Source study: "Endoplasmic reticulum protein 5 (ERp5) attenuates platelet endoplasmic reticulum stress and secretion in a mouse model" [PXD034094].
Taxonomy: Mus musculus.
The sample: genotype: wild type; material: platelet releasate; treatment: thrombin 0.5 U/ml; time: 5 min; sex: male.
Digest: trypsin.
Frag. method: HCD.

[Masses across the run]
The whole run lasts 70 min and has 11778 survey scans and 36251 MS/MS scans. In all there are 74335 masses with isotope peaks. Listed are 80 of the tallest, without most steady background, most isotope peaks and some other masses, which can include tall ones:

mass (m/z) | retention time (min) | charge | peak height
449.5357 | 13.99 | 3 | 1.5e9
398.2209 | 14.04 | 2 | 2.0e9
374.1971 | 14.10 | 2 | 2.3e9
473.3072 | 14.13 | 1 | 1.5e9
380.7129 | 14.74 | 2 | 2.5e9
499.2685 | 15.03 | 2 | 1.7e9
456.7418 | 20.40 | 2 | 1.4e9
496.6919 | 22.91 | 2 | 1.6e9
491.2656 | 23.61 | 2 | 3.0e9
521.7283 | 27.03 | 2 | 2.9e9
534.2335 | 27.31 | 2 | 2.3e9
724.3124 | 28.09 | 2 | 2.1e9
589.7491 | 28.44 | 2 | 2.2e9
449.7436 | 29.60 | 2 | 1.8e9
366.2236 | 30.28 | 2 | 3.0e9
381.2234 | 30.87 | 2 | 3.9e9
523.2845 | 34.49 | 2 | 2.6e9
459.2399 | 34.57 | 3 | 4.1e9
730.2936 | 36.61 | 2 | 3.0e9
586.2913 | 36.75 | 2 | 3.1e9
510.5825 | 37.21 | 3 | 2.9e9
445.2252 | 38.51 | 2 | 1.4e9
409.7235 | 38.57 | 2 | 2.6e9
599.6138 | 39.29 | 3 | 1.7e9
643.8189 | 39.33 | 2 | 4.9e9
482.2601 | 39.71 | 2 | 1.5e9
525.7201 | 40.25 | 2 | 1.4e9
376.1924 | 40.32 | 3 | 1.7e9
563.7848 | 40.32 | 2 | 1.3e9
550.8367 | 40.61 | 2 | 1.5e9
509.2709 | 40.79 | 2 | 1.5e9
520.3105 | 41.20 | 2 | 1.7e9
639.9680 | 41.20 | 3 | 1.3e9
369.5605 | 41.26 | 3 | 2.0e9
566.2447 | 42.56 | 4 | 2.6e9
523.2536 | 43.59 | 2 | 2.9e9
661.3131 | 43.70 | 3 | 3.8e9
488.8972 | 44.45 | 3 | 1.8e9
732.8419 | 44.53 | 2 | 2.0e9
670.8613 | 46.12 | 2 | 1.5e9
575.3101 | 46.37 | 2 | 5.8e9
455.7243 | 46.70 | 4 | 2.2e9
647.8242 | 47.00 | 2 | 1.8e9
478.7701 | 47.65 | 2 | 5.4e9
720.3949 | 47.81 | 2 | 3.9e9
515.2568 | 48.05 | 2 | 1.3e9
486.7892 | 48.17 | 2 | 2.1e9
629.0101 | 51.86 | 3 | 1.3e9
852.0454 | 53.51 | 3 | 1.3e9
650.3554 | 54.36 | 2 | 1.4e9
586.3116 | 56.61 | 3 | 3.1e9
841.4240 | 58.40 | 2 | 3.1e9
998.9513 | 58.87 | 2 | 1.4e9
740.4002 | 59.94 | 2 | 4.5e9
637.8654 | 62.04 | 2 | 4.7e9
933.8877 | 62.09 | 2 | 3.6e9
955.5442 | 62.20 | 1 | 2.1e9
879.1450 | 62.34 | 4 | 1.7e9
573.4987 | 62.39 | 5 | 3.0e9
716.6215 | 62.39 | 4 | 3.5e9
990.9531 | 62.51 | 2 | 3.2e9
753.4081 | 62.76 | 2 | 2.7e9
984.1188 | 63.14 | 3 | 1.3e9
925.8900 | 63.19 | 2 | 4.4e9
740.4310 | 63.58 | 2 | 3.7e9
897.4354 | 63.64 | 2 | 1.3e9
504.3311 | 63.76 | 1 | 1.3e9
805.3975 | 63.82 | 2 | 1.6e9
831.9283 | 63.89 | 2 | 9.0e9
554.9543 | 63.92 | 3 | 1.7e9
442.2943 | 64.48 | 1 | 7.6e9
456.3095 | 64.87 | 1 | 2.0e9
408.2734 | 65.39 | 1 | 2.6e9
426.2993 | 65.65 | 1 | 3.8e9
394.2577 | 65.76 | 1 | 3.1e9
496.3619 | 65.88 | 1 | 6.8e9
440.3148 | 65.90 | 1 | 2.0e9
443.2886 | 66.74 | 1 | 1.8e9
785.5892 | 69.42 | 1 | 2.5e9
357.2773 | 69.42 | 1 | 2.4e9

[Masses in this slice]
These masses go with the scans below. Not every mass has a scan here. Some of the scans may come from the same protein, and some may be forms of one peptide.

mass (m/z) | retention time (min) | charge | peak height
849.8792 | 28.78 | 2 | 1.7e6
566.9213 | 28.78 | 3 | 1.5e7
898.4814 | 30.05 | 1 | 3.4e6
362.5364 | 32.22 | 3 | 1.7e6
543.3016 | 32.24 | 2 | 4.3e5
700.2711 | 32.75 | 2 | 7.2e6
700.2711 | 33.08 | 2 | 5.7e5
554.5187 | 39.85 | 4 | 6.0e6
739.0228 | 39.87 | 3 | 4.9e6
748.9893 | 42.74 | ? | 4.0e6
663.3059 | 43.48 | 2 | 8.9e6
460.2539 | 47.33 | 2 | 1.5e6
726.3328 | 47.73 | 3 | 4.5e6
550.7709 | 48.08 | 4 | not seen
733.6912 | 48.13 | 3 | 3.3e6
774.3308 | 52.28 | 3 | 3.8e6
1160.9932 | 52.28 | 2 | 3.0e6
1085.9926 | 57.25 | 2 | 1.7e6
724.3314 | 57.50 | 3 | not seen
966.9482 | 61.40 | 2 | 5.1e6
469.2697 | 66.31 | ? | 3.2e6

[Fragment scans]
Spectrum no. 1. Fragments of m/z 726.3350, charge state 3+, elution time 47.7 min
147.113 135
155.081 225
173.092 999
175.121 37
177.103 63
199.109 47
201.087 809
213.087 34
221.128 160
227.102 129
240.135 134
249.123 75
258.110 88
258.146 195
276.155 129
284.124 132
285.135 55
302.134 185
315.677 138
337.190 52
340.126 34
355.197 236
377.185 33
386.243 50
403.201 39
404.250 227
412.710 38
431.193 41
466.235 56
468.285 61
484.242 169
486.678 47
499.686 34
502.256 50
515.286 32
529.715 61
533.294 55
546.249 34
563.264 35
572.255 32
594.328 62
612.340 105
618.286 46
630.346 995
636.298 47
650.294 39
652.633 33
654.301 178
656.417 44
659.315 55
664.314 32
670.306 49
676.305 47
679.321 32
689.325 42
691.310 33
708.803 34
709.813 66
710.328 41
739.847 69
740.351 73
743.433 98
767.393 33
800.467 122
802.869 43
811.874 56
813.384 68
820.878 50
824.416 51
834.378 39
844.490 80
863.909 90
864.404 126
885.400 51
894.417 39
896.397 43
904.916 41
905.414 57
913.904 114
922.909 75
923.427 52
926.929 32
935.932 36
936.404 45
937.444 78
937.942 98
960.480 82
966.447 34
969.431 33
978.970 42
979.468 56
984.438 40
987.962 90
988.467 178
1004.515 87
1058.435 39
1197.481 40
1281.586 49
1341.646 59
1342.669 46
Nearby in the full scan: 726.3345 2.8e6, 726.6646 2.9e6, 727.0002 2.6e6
Labelled peaks: nothing assigned
Sequences that fit: none found

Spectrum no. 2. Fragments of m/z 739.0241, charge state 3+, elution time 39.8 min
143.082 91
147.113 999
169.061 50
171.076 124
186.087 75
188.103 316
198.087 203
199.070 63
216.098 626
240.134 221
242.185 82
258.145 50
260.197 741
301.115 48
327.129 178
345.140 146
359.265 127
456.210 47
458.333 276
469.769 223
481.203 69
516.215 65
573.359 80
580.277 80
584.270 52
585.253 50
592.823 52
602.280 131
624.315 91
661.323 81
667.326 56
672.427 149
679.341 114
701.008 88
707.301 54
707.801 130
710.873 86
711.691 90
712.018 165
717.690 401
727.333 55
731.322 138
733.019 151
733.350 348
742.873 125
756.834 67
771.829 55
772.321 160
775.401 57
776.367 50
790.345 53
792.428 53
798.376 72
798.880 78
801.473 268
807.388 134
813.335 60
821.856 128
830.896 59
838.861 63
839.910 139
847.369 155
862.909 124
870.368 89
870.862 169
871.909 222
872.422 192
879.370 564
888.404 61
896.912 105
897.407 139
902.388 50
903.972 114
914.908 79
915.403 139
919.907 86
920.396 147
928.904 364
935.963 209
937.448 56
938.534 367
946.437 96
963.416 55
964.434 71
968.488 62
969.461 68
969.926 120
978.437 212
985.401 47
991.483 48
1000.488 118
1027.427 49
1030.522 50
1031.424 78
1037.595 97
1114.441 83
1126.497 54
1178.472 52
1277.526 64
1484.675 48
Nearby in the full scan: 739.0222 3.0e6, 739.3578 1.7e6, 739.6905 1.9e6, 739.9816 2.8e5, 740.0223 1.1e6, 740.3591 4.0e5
Labelled peaks: y1 (147.113), a2 (188.103), b2-18 (198.087), b2-17 (199.070), b2 (216.098), int EK-18 (240.134), y2-18 (242.185), int EK (258.145), y2 (260.197), int EGN (301.115), b3-18 (327.129), b3 (345.140), y3 (359.265), b4-17 (456.210), y4 (458.333), y8^2 (469.769), int HEVD (481.203), b9^2 (516.215), y5 (573.359), b5-18 (584.270), b5-17 (585.253), y10^2 (592.823), b5 (602.280), y16^3 (624.315), y17^3 (667.326), y6 (672.427), y18^3 (701.008), b12^2 (707.801), y13-64^2 (710.873), p-64^3 (717.690), b6 (731.322), p-18^3 (733.019), p-17^3 (733.350), y13^2 (742.873), b13^2 (772.321), y14-64^2 (775.401), y14-17^2 (798.880), y7 (801.473), y14^2 (807.388), b14-17^2 (813.335), b14^2 (821.856), y15-18^2 (862.909), b15-18^2 (870.368), b15-17^2 (870.862), y15^2 (871.909), b15^2 (879.370), b8 (902.388), b16-18^2 (919.907), b16-17^2 (920.396), b16^2 (928.904), y16^2 (935.963), y8 (938.534), y17-64^2 (968.488), b17-17^2 (969.926), b17^2 (978.437), y17-18^2 (991.483), y17^2 (1000.488), b9 (1031.424), y9 (1037.595), b10 (1178.472), b11 (1277.526)
Sequences that fit: {"NTEKEEGNEM(ox)VHEVDVVIK": "99%"}
Source protein: Coagulation factor X (F10, O88947)

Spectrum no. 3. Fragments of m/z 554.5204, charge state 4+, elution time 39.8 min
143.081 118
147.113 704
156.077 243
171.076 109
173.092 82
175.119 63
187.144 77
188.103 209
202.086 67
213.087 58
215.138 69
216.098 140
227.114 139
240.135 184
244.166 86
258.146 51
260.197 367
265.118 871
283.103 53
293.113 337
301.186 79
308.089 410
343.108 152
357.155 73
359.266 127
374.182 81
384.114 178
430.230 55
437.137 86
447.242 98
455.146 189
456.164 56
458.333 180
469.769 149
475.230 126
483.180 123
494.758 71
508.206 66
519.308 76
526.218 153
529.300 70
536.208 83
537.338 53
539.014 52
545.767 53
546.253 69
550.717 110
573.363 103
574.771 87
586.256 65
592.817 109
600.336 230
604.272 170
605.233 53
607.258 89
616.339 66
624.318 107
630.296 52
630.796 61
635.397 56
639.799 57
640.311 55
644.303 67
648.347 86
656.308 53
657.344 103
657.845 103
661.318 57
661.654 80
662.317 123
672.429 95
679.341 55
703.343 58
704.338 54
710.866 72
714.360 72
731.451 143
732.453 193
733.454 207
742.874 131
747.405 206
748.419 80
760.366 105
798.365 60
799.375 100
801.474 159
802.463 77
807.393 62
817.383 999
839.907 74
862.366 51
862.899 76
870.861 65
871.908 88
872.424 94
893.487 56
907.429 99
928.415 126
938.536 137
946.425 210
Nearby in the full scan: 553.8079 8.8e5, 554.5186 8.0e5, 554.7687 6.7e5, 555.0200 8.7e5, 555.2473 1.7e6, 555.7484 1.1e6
The same neutral mass as scan 2, in a different charge state and at about the same time. The peaks in common include that scan's y7, y8, y8^2, y10^2, y13^2, y14^2, y15^2 and y16^3.
Labelled peaks: y1 (147.113), a2 (188.103), b2 (216.098), y2 (260.197), b6-18^2 (357.155), y3 (359.266), y4 (458.333), y8^2 (469.769), y9^2 (519.308), y5 (573.363), y10^2 (592.817), y16^3 (624.318), y11-18^2 (648.347), y11^2 (657.344), y11^2 13C (657.845), y6 (672.429), y12^2 (714.360), y13^2 (742.874), y7 (801.474), y14^2 (807.393), y15-18^2 (862.899), b15-17^2 (870.861), y15^2 (871.908), y8 (938.536)
Sequences that fit: {"NTEKEEGNEM(ox)VHEVDVVIK": "99%"}
Source protein: Coagulation factor X (F10, O88947)
Likely co-fragmented peptide: EAC(cam)FAVEGPK (2+), giving y2 (244.166), y3 (301.186), y4 (430.230), y5 (529.300), y6 (600.336), y7 (747.405), y8 (907.429)

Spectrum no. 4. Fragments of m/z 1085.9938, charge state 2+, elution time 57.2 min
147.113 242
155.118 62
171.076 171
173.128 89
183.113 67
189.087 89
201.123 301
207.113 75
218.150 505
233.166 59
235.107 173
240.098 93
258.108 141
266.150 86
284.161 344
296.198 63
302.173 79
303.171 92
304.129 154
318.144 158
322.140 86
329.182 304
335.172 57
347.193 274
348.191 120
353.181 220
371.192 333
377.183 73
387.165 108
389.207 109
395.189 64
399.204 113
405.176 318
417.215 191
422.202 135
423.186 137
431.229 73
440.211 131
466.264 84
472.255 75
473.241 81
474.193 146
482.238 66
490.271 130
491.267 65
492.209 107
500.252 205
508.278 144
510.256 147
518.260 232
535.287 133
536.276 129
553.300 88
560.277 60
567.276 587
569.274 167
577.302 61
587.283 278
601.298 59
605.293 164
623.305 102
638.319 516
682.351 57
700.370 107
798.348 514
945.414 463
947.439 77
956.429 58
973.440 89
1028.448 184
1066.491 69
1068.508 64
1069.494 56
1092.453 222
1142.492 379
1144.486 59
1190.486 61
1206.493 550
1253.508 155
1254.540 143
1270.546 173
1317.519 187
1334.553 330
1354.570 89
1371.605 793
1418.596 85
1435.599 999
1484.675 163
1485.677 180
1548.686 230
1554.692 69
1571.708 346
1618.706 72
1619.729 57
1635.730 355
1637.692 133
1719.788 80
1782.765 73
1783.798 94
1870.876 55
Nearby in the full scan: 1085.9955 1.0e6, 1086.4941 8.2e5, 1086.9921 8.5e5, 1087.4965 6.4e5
Labelled peaks: y1 (147.113), int ST-18 (171.076), a2 (173.128), b2-18 (183.113), int ST (189.087), b2 (201.123), int SF-28 (207.113), y2 (218.150), int SF (235.107), b3-18 (284.161), b3 (302.173), int SFS-18 (304.129), int SFS (322.140), y3-18 (329.182), y3 (347.193), int FSI (348.191), b4-18 (371.192), b4 (389.207), int STSF (423.186), a5 (508.278), y4 (510.256), b5-18 (518.260), b5 (536.276), y5 (567.276), b6-18 (605.293), b6 (623.305), y6 (638.319), y7 (798.348), y8 (945.414), y9-64 (1028.448), y9 (1092.453), y10-64 (1142.492), y10 (1206.493), y11-64 (1270.546), y11-17 (1317.519), y11 (1334.553), y12-64 (1371.605), y12 (1435.599), y13 (1548.686), y14-64 (1571.708), y14-17 (1618.706), y14 (1635.730)
Sequences that fit: {"LSTSFSITQNM(ox)FC(cam)AGYEAK": "99%"}
Source protein: Coagulation factor X (F10, O88947)

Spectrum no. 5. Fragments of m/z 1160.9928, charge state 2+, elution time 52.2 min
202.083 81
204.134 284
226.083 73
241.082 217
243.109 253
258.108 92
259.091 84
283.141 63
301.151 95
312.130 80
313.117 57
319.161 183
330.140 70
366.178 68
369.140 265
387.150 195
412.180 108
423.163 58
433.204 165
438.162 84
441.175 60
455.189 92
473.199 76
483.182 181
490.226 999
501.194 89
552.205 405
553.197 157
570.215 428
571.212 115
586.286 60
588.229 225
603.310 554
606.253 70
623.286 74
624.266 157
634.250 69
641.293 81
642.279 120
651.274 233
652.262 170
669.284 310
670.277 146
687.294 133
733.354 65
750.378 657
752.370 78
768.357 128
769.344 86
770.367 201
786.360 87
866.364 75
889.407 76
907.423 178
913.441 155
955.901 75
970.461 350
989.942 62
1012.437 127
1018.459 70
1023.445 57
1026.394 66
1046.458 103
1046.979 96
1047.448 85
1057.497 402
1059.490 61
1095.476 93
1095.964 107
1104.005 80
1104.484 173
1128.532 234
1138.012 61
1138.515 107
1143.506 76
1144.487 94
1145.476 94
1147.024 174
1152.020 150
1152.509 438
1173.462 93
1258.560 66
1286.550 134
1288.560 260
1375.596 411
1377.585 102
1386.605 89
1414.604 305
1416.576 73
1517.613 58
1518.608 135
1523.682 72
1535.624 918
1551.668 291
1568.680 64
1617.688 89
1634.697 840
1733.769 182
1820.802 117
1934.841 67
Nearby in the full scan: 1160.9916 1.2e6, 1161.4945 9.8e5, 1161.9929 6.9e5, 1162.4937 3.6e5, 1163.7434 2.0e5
Labelled peaks: int NS (202.083), y2 (204.134), b2-18 (241.082), int QN (243.109), int EQ (258.108), b2 (259.091), y3-18 (301.151), int QNS-18 (312.130), y3 (319.161), int QNS (330.140), b3-18 (369.140), b3 (387.150), y4 (433.204), int SGYF (455.189), y5-17 (473.199), b4-18 (483.182), y5 (490.226), b4 (501.194), b5-18 (570.215), y6-17 (586.286), b5 (588.229), y6 (603.310), b6-18 (669.284), b6 (687.294), y7-17 (733.354), y7 (750.378), b7-18 (768.357), b7-17 (769.344), b7 (786.360), y8 (913.441), y9 (970.461), y19-17^2 (1023.445), y10 (1057.497), y11 (1128.532), y12 (1288.560), y13 (1375.596), y14-18 (1517.613), y14-17 (1518.608), y14 (1535.624), y15 (1634.697), y16 (1733.769), y17 (1820.802), y18 (1934.841)
Sequences that fit: {"EEQNSVVC(cam)SC(cam)ASGYFLGNDGK": "99%"}
Source protein: Coagulation factor X (F10, O88947)

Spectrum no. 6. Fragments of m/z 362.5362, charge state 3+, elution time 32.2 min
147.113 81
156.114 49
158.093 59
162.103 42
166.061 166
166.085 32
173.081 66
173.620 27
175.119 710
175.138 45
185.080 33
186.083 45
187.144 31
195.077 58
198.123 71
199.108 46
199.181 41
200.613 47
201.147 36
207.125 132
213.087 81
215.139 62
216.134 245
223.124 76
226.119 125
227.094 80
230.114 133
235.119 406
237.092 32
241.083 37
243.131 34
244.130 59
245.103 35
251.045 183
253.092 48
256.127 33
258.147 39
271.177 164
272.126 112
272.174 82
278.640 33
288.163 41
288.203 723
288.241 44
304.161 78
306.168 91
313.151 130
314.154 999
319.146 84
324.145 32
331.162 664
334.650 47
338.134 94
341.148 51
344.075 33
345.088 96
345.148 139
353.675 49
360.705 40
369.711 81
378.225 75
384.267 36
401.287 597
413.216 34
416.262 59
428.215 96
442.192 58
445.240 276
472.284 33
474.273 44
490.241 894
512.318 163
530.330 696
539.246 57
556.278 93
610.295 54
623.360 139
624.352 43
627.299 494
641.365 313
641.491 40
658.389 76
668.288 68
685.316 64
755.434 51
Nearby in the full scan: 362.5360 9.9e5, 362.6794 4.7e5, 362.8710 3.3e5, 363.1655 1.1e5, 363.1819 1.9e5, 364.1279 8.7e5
Labelled peaks: y1-17 (158.093), b3^2 (166.085), y1 (175.119), b2-18 (198.123), b2-17 (199.108), y3^2 (201.147), int DP (213.087), b2 (216.134), int PQ (226.119), int KD (244.130), y2-17 (271.177), b5^2 (278.640), y2 (288.203), b3-18 (313.151), b3 (331.162), b6-17^2 (334.650), int DPQ (341.148), y6-17^2 (369.711), y6^2 (378.225), y3 (401.287), b4 (428.215), y4-18 (512.318), y4 (530.330), b5-17 (539.246), b5 (556.278), y5-17 (641.365), y5 (658.389), b6-17 (668.288), b6 (685.316), y6 (755.434)
Sequences that fit: {"SKDPQEILR": "99%"}
Source protein: Cholinesterase (Bche, Q03311)

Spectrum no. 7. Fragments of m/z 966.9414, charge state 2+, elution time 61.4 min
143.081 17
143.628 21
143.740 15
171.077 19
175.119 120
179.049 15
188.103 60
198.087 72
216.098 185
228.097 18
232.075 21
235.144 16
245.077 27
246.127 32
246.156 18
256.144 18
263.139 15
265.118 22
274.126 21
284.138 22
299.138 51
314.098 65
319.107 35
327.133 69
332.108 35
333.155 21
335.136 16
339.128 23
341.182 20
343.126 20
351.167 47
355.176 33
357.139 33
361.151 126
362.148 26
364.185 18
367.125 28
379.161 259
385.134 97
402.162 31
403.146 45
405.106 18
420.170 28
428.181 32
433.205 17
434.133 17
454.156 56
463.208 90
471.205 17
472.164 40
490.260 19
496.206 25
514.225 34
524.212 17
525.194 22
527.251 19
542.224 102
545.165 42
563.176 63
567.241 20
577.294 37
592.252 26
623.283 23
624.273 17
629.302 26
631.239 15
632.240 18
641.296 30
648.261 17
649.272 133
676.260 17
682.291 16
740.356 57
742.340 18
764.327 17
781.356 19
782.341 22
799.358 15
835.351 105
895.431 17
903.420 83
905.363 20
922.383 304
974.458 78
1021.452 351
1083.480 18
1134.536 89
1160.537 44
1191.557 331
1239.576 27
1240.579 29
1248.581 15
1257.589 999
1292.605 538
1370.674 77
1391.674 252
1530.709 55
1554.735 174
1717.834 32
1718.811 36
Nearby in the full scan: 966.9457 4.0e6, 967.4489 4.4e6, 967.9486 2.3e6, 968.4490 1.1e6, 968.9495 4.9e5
Labelled peaks: y1 (175.119), a2 (188.103), b2-18 (198.087), b2 (216.098), int C(cam)A (232.075), int YV-28 (235.144), y2 (246.156), int YV (263.139), int TY (265.118), int YY-28 (299.138), int YY (327.133), a3 (351.167), b3-18 (361.151), int YVT (364.185), b3 (379.161), int TYY (428.181), y4 (463.208), b4-18 (524.212), b4-17 (525.194), int TYYV (527.251), b4 (542.224), y5 (592.252), b5-18 (623.283), y6-17 (632.240), b5 (641.296), y6 (649.272), b6 (742.340), b7-18 (781.356), b7-17 (782.341), b7 (799.358), y7 (835.351), y8-17 (905.363), y8 (922.383), y9 (1021.452), y10 (1134.536), y11 (1191.557), y12 (1292.605), y13 (1391.674), y14 (1554.735)
Sequences that fit: {"NTYYVTGIVSWGEGC(cam)AR": "90%"}
Source protein: Coagulation factor X (F10, O88947)
Likely co-fragmented peptide: EDSAC(cam)IPWAYYSTVDR (2+), giving b2 (245.077), b3 (332.108), b4 (403.146), y4 (490.260), b5 (563.176), y5 (577.294), b6 (676.260), y6 (740.356), y7 (903.420), y8 (974.458), y9 (1160.537), y10 (1257.589), y11 (1370.674), y12 (1530.709)

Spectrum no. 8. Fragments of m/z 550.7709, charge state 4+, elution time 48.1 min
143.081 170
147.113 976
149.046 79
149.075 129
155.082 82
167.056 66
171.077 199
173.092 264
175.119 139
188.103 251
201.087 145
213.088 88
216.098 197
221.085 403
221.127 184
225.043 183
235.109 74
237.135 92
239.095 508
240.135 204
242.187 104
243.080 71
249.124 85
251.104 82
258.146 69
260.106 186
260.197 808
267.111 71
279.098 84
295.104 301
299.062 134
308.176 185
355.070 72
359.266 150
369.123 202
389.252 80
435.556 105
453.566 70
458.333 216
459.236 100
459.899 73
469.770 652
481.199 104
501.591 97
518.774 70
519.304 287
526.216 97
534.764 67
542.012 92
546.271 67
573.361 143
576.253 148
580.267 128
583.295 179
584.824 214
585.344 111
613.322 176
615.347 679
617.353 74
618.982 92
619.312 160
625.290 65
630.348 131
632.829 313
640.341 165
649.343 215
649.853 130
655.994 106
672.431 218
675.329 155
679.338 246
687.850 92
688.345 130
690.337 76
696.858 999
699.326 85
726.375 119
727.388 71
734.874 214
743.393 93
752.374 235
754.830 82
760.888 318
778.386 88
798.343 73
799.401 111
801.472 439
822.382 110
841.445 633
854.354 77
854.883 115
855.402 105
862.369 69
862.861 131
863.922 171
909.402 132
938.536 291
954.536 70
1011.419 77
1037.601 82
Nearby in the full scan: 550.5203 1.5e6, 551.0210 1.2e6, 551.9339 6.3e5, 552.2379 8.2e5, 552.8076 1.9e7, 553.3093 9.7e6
Labelled peaks: y1 (147.113), a2 (188.103), b2 (216.098), y2-18 (242.187), y2 (260.197), y3 (359.266), y4 (458.333), y8^2 (469.770), y9^2 (519.304), y5 (573.361), y10^2 (584.824), y16^3 (618.982), y16^3 13C (619.312), y11-18^2 (640.341), y11^2 (649.343), y6 (672.431), y13^2 (734.874), y14^2 (799.401), y7 (801.472), y15-17^2 (855.402), b15-18^2 (862.369), b15-17^2 (862.861), y15^2 (863.922), y8 (938.536), y9 (1037.601)
Sequences that fit: {"NTEKEEGNEMVHEVDVVIK isolated at M+1": "99%"}
Source protein: Coagulation factor X (F10, O88947)

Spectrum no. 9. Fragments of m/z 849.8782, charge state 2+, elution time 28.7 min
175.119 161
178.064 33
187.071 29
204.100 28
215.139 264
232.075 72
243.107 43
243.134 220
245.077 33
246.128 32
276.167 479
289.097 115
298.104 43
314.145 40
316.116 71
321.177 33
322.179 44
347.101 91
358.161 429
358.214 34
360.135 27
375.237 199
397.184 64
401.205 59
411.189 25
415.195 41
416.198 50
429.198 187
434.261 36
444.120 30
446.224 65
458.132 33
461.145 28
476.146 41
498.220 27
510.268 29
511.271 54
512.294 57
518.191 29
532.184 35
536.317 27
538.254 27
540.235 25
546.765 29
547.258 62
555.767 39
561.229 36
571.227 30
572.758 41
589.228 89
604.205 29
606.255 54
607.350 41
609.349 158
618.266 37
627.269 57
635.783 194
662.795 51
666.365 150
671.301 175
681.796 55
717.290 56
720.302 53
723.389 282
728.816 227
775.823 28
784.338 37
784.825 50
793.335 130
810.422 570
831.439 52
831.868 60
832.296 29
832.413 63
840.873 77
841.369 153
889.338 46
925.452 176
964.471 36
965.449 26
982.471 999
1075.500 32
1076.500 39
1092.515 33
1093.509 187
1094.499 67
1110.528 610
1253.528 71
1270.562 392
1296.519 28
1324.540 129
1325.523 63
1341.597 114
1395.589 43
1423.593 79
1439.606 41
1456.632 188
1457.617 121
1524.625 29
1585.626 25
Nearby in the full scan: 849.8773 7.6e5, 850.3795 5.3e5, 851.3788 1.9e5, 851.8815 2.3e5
Labelled peaks: y1 (175.119), int DA (187.071), a2 (215.139), int AC(cam) (232.075), b2 (243.134), int ED (245.077), y2 (276.167), int C(cam)Q (289.097), int EDA-18 (298.104), int EDA (316.116), int DAC(cam) (347.101), b3 (358.161), int AC(cam)Q (360.135), y3 (375.237), a4 (401.205), b4-18 (411.189), b4 (429.198), int C(cam)QGD (461.145), int EDAC(cam) (476.146), y4 (512.294), y11-18^2 (546.765), y11-17^2 (547.258), y11^2 (555.767), b5 (589.228), y5 (609.349), y12-17^2 (627.269), y12^2 (635.783), y13-17^2 (662.795), y6 (666.365), y13^2 (671.301), b6 (717.290), y14-17^2 (720.302), y7 (723.389), y14^2 (728.816), y15-18^2 (784.338), y15-17^2 (784.825), y15^2 (793.335), y8 (810.422), p-18^2 (840.873), p-17^2 (841.369), b8 (889.338), y9 (925.452), y10-18 (964.471), y10-17 (965.449), y10 (982.471), y11-18 (1092.515), y11-17 (1093.509), y11 (1110.528), y12-17 (1253.528), y12 (1270.562), y13 (1341.597), a14 (1395.589), b14 (1423.593), y14-17 (1439.606), y14 (1456.632), b15 (1524.625)
Sequences that fit: {"LEDAC(cam)QGDSGGPHVTR": "99%"}
Source protein: Coagulation factor X (F10, O88947)

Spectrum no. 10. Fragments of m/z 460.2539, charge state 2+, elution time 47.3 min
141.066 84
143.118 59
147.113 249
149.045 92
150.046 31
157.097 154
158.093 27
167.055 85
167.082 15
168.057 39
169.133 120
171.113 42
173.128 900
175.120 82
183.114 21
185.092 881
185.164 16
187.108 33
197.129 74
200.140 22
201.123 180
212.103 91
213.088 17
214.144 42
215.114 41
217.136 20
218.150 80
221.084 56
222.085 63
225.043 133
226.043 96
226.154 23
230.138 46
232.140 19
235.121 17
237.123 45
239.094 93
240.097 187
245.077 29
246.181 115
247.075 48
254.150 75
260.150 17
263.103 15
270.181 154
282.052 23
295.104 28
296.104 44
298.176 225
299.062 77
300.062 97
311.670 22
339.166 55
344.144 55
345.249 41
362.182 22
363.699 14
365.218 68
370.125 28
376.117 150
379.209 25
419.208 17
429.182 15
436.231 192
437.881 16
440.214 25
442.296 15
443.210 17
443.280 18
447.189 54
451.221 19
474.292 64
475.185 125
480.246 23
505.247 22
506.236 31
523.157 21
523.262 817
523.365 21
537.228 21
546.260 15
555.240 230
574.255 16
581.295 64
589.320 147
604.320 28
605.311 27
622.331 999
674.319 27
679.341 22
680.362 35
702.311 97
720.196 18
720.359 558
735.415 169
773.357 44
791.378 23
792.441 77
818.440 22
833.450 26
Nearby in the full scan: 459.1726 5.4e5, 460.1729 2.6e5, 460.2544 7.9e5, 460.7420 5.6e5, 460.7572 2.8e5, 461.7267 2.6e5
Labelled peaks: int GI-28 (143.118), a2 (157.097), y1-17 (158.093), b2-18 (167.082), int GI (171.113), y1 (175.120), b2 (185.092), int VS (187.108), y2-17 (215.114), y2 (232.140), a3 (270.181), b3 (298.176), y6^2 (311.670), y3-17 (362.182), y3 (379.209), y4-17 (419.208), y4 (436.231), y5-18 (505.247), y5-17 (506.236), y5 (523.262), y6-18 (604.320), y6-17 (605.311), y6 (622.331), y7 (735.415), y8 (792.441)
Sequences that fit: {"(+26)-TGIVSGFGR": "90%"}
Source protein: Coagulation factor X (F10, O88947)

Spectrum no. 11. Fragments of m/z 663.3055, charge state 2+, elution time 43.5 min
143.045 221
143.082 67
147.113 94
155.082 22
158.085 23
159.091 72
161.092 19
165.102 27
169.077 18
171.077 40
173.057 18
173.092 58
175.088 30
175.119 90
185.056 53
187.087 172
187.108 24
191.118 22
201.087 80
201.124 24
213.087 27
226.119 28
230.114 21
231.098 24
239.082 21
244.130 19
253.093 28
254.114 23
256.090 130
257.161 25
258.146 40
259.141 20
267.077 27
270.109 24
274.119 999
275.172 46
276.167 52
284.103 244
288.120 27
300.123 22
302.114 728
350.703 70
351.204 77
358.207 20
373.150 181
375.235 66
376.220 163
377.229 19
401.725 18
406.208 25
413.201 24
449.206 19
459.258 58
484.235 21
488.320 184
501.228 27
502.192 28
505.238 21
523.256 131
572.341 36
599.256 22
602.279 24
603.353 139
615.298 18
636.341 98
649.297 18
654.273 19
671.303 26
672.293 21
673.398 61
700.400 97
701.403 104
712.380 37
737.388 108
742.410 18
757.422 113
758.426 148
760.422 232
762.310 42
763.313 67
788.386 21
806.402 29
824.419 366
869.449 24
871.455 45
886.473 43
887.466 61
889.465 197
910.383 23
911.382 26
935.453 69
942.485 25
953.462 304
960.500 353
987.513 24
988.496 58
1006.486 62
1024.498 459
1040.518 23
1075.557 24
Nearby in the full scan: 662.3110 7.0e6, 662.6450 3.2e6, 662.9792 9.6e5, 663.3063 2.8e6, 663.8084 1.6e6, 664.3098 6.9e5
Labelled peaks: y1 (147.113), imm. W (159.091), int AE-28 (173.092), int AE (201.087), int TQ (230.114), y2-18 (257.161), y2-17 (258.146), int AES-18 (270.109), a2 (274.119), y2 (275.172), b2-18 (284.103), int AES (288.120), b2 (302.114), y3-18 (358.207), b3 (373.150), y3 (376.220), int STLM(ox) (449.206), y4-64 (459.258), b4 (502.192), y4 (523.256), y5-64 (572.341), y5 (636.341), y6 (737.388), y7-64 (760.422), y7-18 (806.402), y7 (824.419), y8-64 (889.465), y8-18 (935.453), y8 (953.462), y9-64 (960.500), y9-18 (1006.486), y9 (1024.498)
Sequences that fit: {"DWAESTLM(ox)TQK": "99%"}
Source protein: Coagulation factor X (F10, O88947)

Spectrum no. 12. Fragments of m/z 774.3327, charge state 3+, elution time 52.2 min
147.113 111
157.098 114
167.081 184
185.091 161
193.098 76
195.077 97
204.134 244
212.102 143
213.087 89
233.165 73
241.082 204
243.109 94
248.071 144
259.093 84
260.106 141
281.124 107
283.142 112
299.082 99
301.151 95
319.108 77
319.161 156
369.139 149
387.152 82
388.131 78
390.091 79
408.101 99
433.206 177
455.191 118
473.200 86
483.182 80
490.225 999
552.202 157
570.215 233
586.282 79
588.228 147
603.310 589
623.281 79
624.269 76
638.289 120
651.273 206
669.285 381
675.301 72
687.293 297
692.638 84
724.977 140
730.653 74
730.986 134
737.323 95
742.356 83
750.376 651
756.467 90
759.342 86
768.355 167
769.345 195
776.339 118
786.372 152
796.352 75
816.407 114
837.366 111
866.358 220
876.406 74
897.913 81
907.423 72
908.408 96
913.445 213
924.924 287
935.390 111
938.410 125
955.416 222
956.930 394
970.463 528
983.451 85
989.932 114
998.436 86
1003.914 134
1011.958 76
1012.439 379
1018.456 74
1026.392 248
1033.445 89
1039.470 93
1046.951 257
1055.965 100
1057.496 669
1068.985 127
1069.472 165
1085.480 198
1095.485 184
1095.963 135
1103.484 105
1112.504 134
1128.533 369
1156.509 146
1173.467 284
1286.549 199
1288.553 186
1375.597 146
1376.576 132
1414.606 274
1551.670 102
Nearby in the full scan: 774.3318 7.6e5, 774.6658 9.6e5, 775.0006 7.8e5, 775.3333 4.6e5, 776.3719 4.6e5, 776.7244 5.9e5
The same neutral mass as scan 5, at another charge and at about the same time. Recurring here: scan 5's y6, y7, y8, y9, y10, y11, y12 and y13.
Labelled peaks: y1 (147.113), y2 (204.134), b2-18 (241.082), int QN (243.109), int C(cam)S (248.071), b2 (259.093), int VC(cam) (260.106), y3-18 (301.151), int SC(cam)A (319.108), y3 (319.161), b3-18 (369.139), b3 (387.152), int C(cam)SC(cam)-18 (390.091), int C(cam)SC(cam) (408.101), y4 (433.206), int SGYF (455.191), y5-17 (473.200), b4-18 (483.182), y5 (490.225), b5-18 (570.215), y6-17 (586.282), b5 (588.228), y6 (603.310), b6-18 (669.285), b6 (687.293), y7 (750.376), b7-18 (768.355), b7-17 (769.345), b7 (786.372), y8 (913.445), y9 (970.463), y10 (1057.496), y11 (1128.533), y12 (1288.553), y13 (1375.597)
Sequences that fit: {"EEQNSVVC(cam)SC(cam)ASGYFLGNDGK": "99%"}
Source protein: Coagulation factor X (F10, O88947)

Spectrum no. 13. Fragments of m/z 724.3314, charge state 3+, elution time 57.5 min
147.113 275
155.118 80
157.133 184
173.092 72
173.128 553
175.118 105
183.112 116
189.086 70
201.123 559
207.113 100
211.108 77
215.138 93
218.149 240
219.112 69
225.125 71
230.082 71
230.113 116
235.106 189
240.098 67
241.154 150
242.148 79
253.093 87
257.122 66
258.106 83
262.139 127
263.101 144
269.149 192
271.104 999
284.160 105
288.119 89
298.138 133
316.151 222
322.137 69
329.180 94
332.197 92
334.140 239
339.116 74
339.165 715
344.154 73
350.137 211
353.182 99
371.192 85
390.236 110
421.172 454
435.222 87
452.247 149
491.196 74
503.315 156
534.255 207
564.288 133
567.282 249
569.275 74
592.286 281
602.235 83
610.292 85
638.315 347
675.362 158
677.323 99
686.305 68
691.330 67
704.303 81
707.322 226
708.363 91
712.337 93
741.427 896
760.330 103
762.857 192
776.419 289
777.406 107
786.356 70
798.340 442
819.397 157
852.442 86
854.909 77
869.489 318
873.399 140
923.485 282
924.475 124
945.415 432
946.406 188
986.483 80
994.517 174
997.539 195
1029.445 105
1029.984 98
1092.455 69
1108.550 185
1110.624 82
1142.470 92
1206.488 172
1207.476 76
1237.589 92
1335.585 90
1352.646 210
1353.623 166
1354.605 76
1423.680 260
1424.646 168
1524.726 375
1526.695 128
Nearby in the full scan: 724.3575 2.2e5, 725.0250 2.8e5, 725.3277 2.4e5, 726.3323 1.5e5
Same neutral mass as scan 4, at another charge and at about the same time. Recurring here: scan 4's y1, y2, y5, y6, y7, y8, y9 and y10.
Labelled peaks: y1 (147.113), a2 (173.128), b2-18 (183.112), b2 (201.123), y2 (218.149), b3-18 (284.160), y3-18 (329.180), int TQN (344.154), int GYE (350.137), b4-18 (371.192), int AGYE (421.172), int SFSI (435.222), y5 (567.282), y6 (638.315), y7 (798.340), y8 (945.415), y18^2 (1029.445), y9 (1092.455), y10 (1206.488)
Sequences that fit: {"LSTSFSITQNM(ox)FC(cam)AGYEAK": "99%"}
Source protein: Coagulation factor X (F10, O88947)

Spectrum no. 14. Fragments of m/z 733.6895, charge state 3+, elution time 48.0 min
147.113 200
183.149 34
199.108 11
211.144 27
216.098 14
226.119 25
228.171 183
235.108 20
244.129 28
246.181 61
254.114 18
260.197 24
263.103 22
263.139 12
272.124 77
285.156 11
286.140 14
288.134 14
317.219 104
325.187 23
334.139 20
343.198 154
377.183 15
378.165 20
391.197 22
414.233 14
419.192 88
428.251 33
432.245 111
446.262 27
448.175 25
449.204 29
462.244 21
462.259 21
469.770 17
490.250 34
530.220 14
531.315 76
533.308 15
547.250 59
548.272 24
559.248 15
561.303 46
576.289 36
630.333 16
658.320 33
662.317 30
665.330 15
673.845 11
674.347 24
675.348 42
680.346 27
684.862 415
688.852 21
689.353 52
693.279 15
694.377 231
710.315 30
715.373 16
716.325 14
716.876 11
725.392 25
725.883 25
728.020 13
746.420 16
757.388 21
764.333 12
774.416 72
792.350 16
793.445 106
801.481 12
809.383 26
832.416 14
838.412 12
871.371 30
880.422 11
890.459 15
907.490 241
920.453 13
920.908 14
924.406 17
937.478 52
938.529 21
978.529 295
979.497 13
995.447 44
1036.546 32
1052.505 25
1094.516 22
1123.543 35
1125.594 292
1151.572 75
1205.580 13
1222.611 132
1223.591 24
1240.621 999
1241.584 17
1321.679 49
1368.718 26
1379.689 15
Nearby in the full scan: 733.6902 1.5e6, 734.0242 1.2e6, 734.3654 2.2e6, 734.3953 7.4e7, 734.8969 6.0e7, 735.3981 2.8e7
Relative to scan 2, the neutral mass is about 16.00 Da lighter. Recurring here: that scan's b2, y1, y2, y7, y8 and y8^2. Moved by the same mass, divided by the ion's charge: that scan's b13^2 to 764.333, b15^2 to 871.371, b16^2 to 920.908.
Labelled peaks: y1 (147.113), b2 (216.098), y2 (260.197), y8^2 (469.770), y13-18^2 (725.883), p-17^3 (728.020), b13^2 (764.333), y7 (801.481), b15^2 (871.371), b16^2 (920.908), y8 (938.529)
Sequences that fit: {"NTEKEEGNEMVHEVDVVIK": "90%"}
Source protein: Coagulation factor X (F10, O88947)
Likely co-fragmented peptide: VKDFANVYVDAVK (2+), giving b2 (228.171), y2 (246.181), y3 (317.219), b3 (343.198), y4 (432.245), y5 (531.315), b5 (561.303), b6 (675.348), y6 (694.377), b7 (774.416), y7 (793.445), y8 (907.490), b8 (937.478), y9 (978.529), b9 (1036.546), y10 (1125.594), b10 (1151.572), b11 (1222.611), y11 (1240.621), b12 (1321.679), y12 (1368.718)

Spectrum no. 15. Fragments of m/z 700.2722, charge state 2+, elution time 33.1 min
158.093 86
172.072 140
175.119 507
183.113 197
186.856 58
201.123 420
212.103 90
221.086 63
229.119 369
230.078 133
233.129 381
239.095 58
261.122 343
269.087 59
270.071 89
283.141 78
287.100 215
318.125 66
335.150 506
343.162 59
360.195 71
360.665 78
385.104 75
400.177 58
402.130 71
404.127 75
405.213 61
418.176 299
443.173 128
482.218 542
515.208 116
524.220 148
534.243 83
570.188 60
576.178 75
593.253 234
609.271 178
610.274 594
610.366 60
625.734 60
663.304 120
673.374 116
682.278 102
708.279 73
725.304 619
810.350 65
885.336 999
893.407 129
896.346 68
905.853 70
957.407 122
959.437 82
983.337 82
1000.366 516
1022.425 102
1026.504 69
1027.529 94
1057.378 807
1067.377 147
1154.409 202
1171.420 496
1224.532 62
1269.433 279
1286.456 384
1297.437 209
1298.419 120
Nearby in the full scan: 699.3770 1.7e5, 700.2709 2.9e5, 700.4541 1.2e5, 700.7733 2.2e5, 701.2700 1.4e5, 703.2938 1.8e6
Labelled peaks: y1-17 (158.093), int NG (172.072), y1 (175.119), a2 (201.123), b2 (229.119), int DN (230.078), int DNG (287.100), y2-17 (318.125), y2 (335.150), b3 (343.162), b4 (400.177), y6^2 (443.173), y3 (482.218), b5 (515.208), y4-17 (593.253), y4 (610.274), y5-17 (708.279), y5 (725.304), y6 (885.336), y7-17 (983.337), y7 (1000.366), y8 (1057.378), y9-17 (1154.409), y9 (1171.420), y10-17 (1269.433), y10 (1286.456)
Sequences that fit: {"LDNGDC(cam)DQFC(cam)R": "99%"}
Source protein: Coagulation factor X (F10, O88947)

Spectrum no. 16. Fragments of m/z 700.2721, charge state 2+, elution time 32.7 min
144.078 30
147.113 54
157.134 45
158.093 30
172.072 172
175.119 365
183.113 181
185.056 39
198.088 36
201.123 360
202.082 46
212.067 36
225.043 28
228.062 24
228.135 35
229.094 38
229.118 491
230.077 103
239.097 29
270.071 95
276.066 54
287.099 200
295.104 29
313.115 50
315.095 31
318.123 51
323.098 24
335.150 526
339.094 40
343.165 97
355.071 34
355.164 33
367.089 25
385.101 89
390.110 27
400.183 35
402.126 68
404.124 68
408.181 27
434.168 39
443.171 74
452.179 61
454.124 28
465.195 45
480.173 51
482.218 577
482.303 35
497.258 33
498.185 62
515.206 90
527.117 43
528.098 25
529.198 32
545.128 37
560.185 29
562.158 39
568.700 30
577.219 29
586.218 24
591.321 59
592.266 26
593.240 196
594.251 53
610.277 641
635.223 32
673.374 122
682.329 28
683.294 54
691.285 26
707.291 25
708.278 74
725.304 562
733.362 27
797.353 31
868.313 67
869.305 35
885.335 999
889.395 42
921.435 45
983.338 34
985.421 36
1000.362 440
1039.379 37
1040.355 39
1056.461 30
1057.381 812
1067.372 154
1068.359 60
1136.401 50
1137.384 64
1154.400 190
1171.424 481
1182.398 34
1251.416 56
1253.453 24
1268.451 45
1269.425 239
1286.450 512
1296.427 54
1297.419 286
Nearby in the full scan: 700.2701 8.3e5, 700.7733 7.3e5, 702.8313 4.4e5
Same precursor as scan 15 and at about the same time. Shared peaks include scan 15's y4, y5, y6, y6^2, y7, y8, y9 and y10.
Labelled peaks: int NG-28 (144.078), y1-17 (158.093), int NG (172.072), y1 (175.119), a2 (201.123), int DN-28 (202.082), b2 (229.118), int DN (230.077), int DC(cam) (276.066), int DNG (287.099), y2-17 (318.123), y2 (335.150), b3 (343.165), b4 (400.183), int DNGD (402.126), int C(cam)DQ (404.124), y6-18^2 (434.168), y6^2 (443.171), y3-17 (465.195), y3 (482.218), b5-17 (498.185), b5 (515.206), y8^2 (529.198), y9^2 (586.218), y4-18 (592.266), y4 (610.277), y10-17^2 (635.223), y5-18 (707.291), y5-17 (708.278), y5 (725.304), y6-17 (868.313), y6 (885.335), y7-17 (983.338), y7 (1000.362), y8-18 (1039.379), y8-17 (1040.355), y8 (1057.381), y9-17 (1154.400), y9 (1171.424), y10-18 (1268.451), y10-17 (1269.425), y10 (1286.450)
Sequences that fit: {"LDNGDC(cam)DQFC(cam)R": "99%"}
Source protein: Coagulation factor X (F10, O88947)

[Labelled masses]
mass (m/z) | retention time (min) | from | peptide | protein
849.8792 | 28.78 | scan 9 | LEDAC(cam)QGDSGGPHVTR | F10
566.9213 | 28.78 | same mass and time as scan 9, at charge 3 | LEDAC(cam)QGDSGGPHVTR | F10
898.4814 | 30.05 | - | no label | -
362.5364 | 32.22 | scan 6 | SKDPQEILR | Bche
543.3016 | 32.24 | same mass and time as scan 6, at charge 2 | SKDPQEILR | Bche
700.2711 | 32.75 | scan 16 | LDNGDC(cam)DQFC(cam)R | F10
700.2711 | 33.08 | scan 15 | LDNGDC(cam)DQFC(cam)R | F10
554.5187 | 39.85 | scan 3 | NTEKEEGNEM(ox)VHEVDVVIK | F10
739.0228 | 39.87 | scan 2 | NTEKEEGNEM(ox)VHEVDVVIK | F10
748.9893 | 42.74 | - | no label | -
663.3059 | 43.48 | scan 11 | DWAESTLM(ox)TQK | F10
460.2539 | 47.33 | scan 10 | (+26)-TGIVSGFGR | F10
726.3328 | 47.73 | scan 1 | no label | -
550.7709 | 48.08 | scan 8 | NTEKEEGNEMVHEVDVVIK isolated at M+1 | F10
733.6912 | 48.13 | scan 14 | NTEKEEGNEMVHEVDVVIK | F10
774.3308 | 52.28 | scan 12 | EEQNSVVC(cam)SC(cam)ASGYFLGNDGK | F10
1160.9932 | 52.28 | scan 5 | EEQNSVVC(cam)SC(cam)ASGYFLGNDGK | F10
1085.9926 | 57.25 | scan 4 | LSTSFSITQNM(ox)FC(cam)AGYEAK | F10
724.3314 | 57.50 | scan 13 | LSTSFSITQNM(ox)FC(cam)AGYEAK | F10
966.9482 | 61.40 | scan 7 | NTYYVTGIVSWGEGC(cam)AR | F10
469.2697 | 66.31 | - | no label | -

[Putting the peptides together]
- Scans 2, 3, 4, 5, 7, 8, 9, 10, 11, 12, 13, 14, 15 and 16: 8 peptides of Coagulation factor X (F10, O88947). These scans cover residues 131-162, 289-307, 344-363, 389-423 and 426-442 of its 481 residues.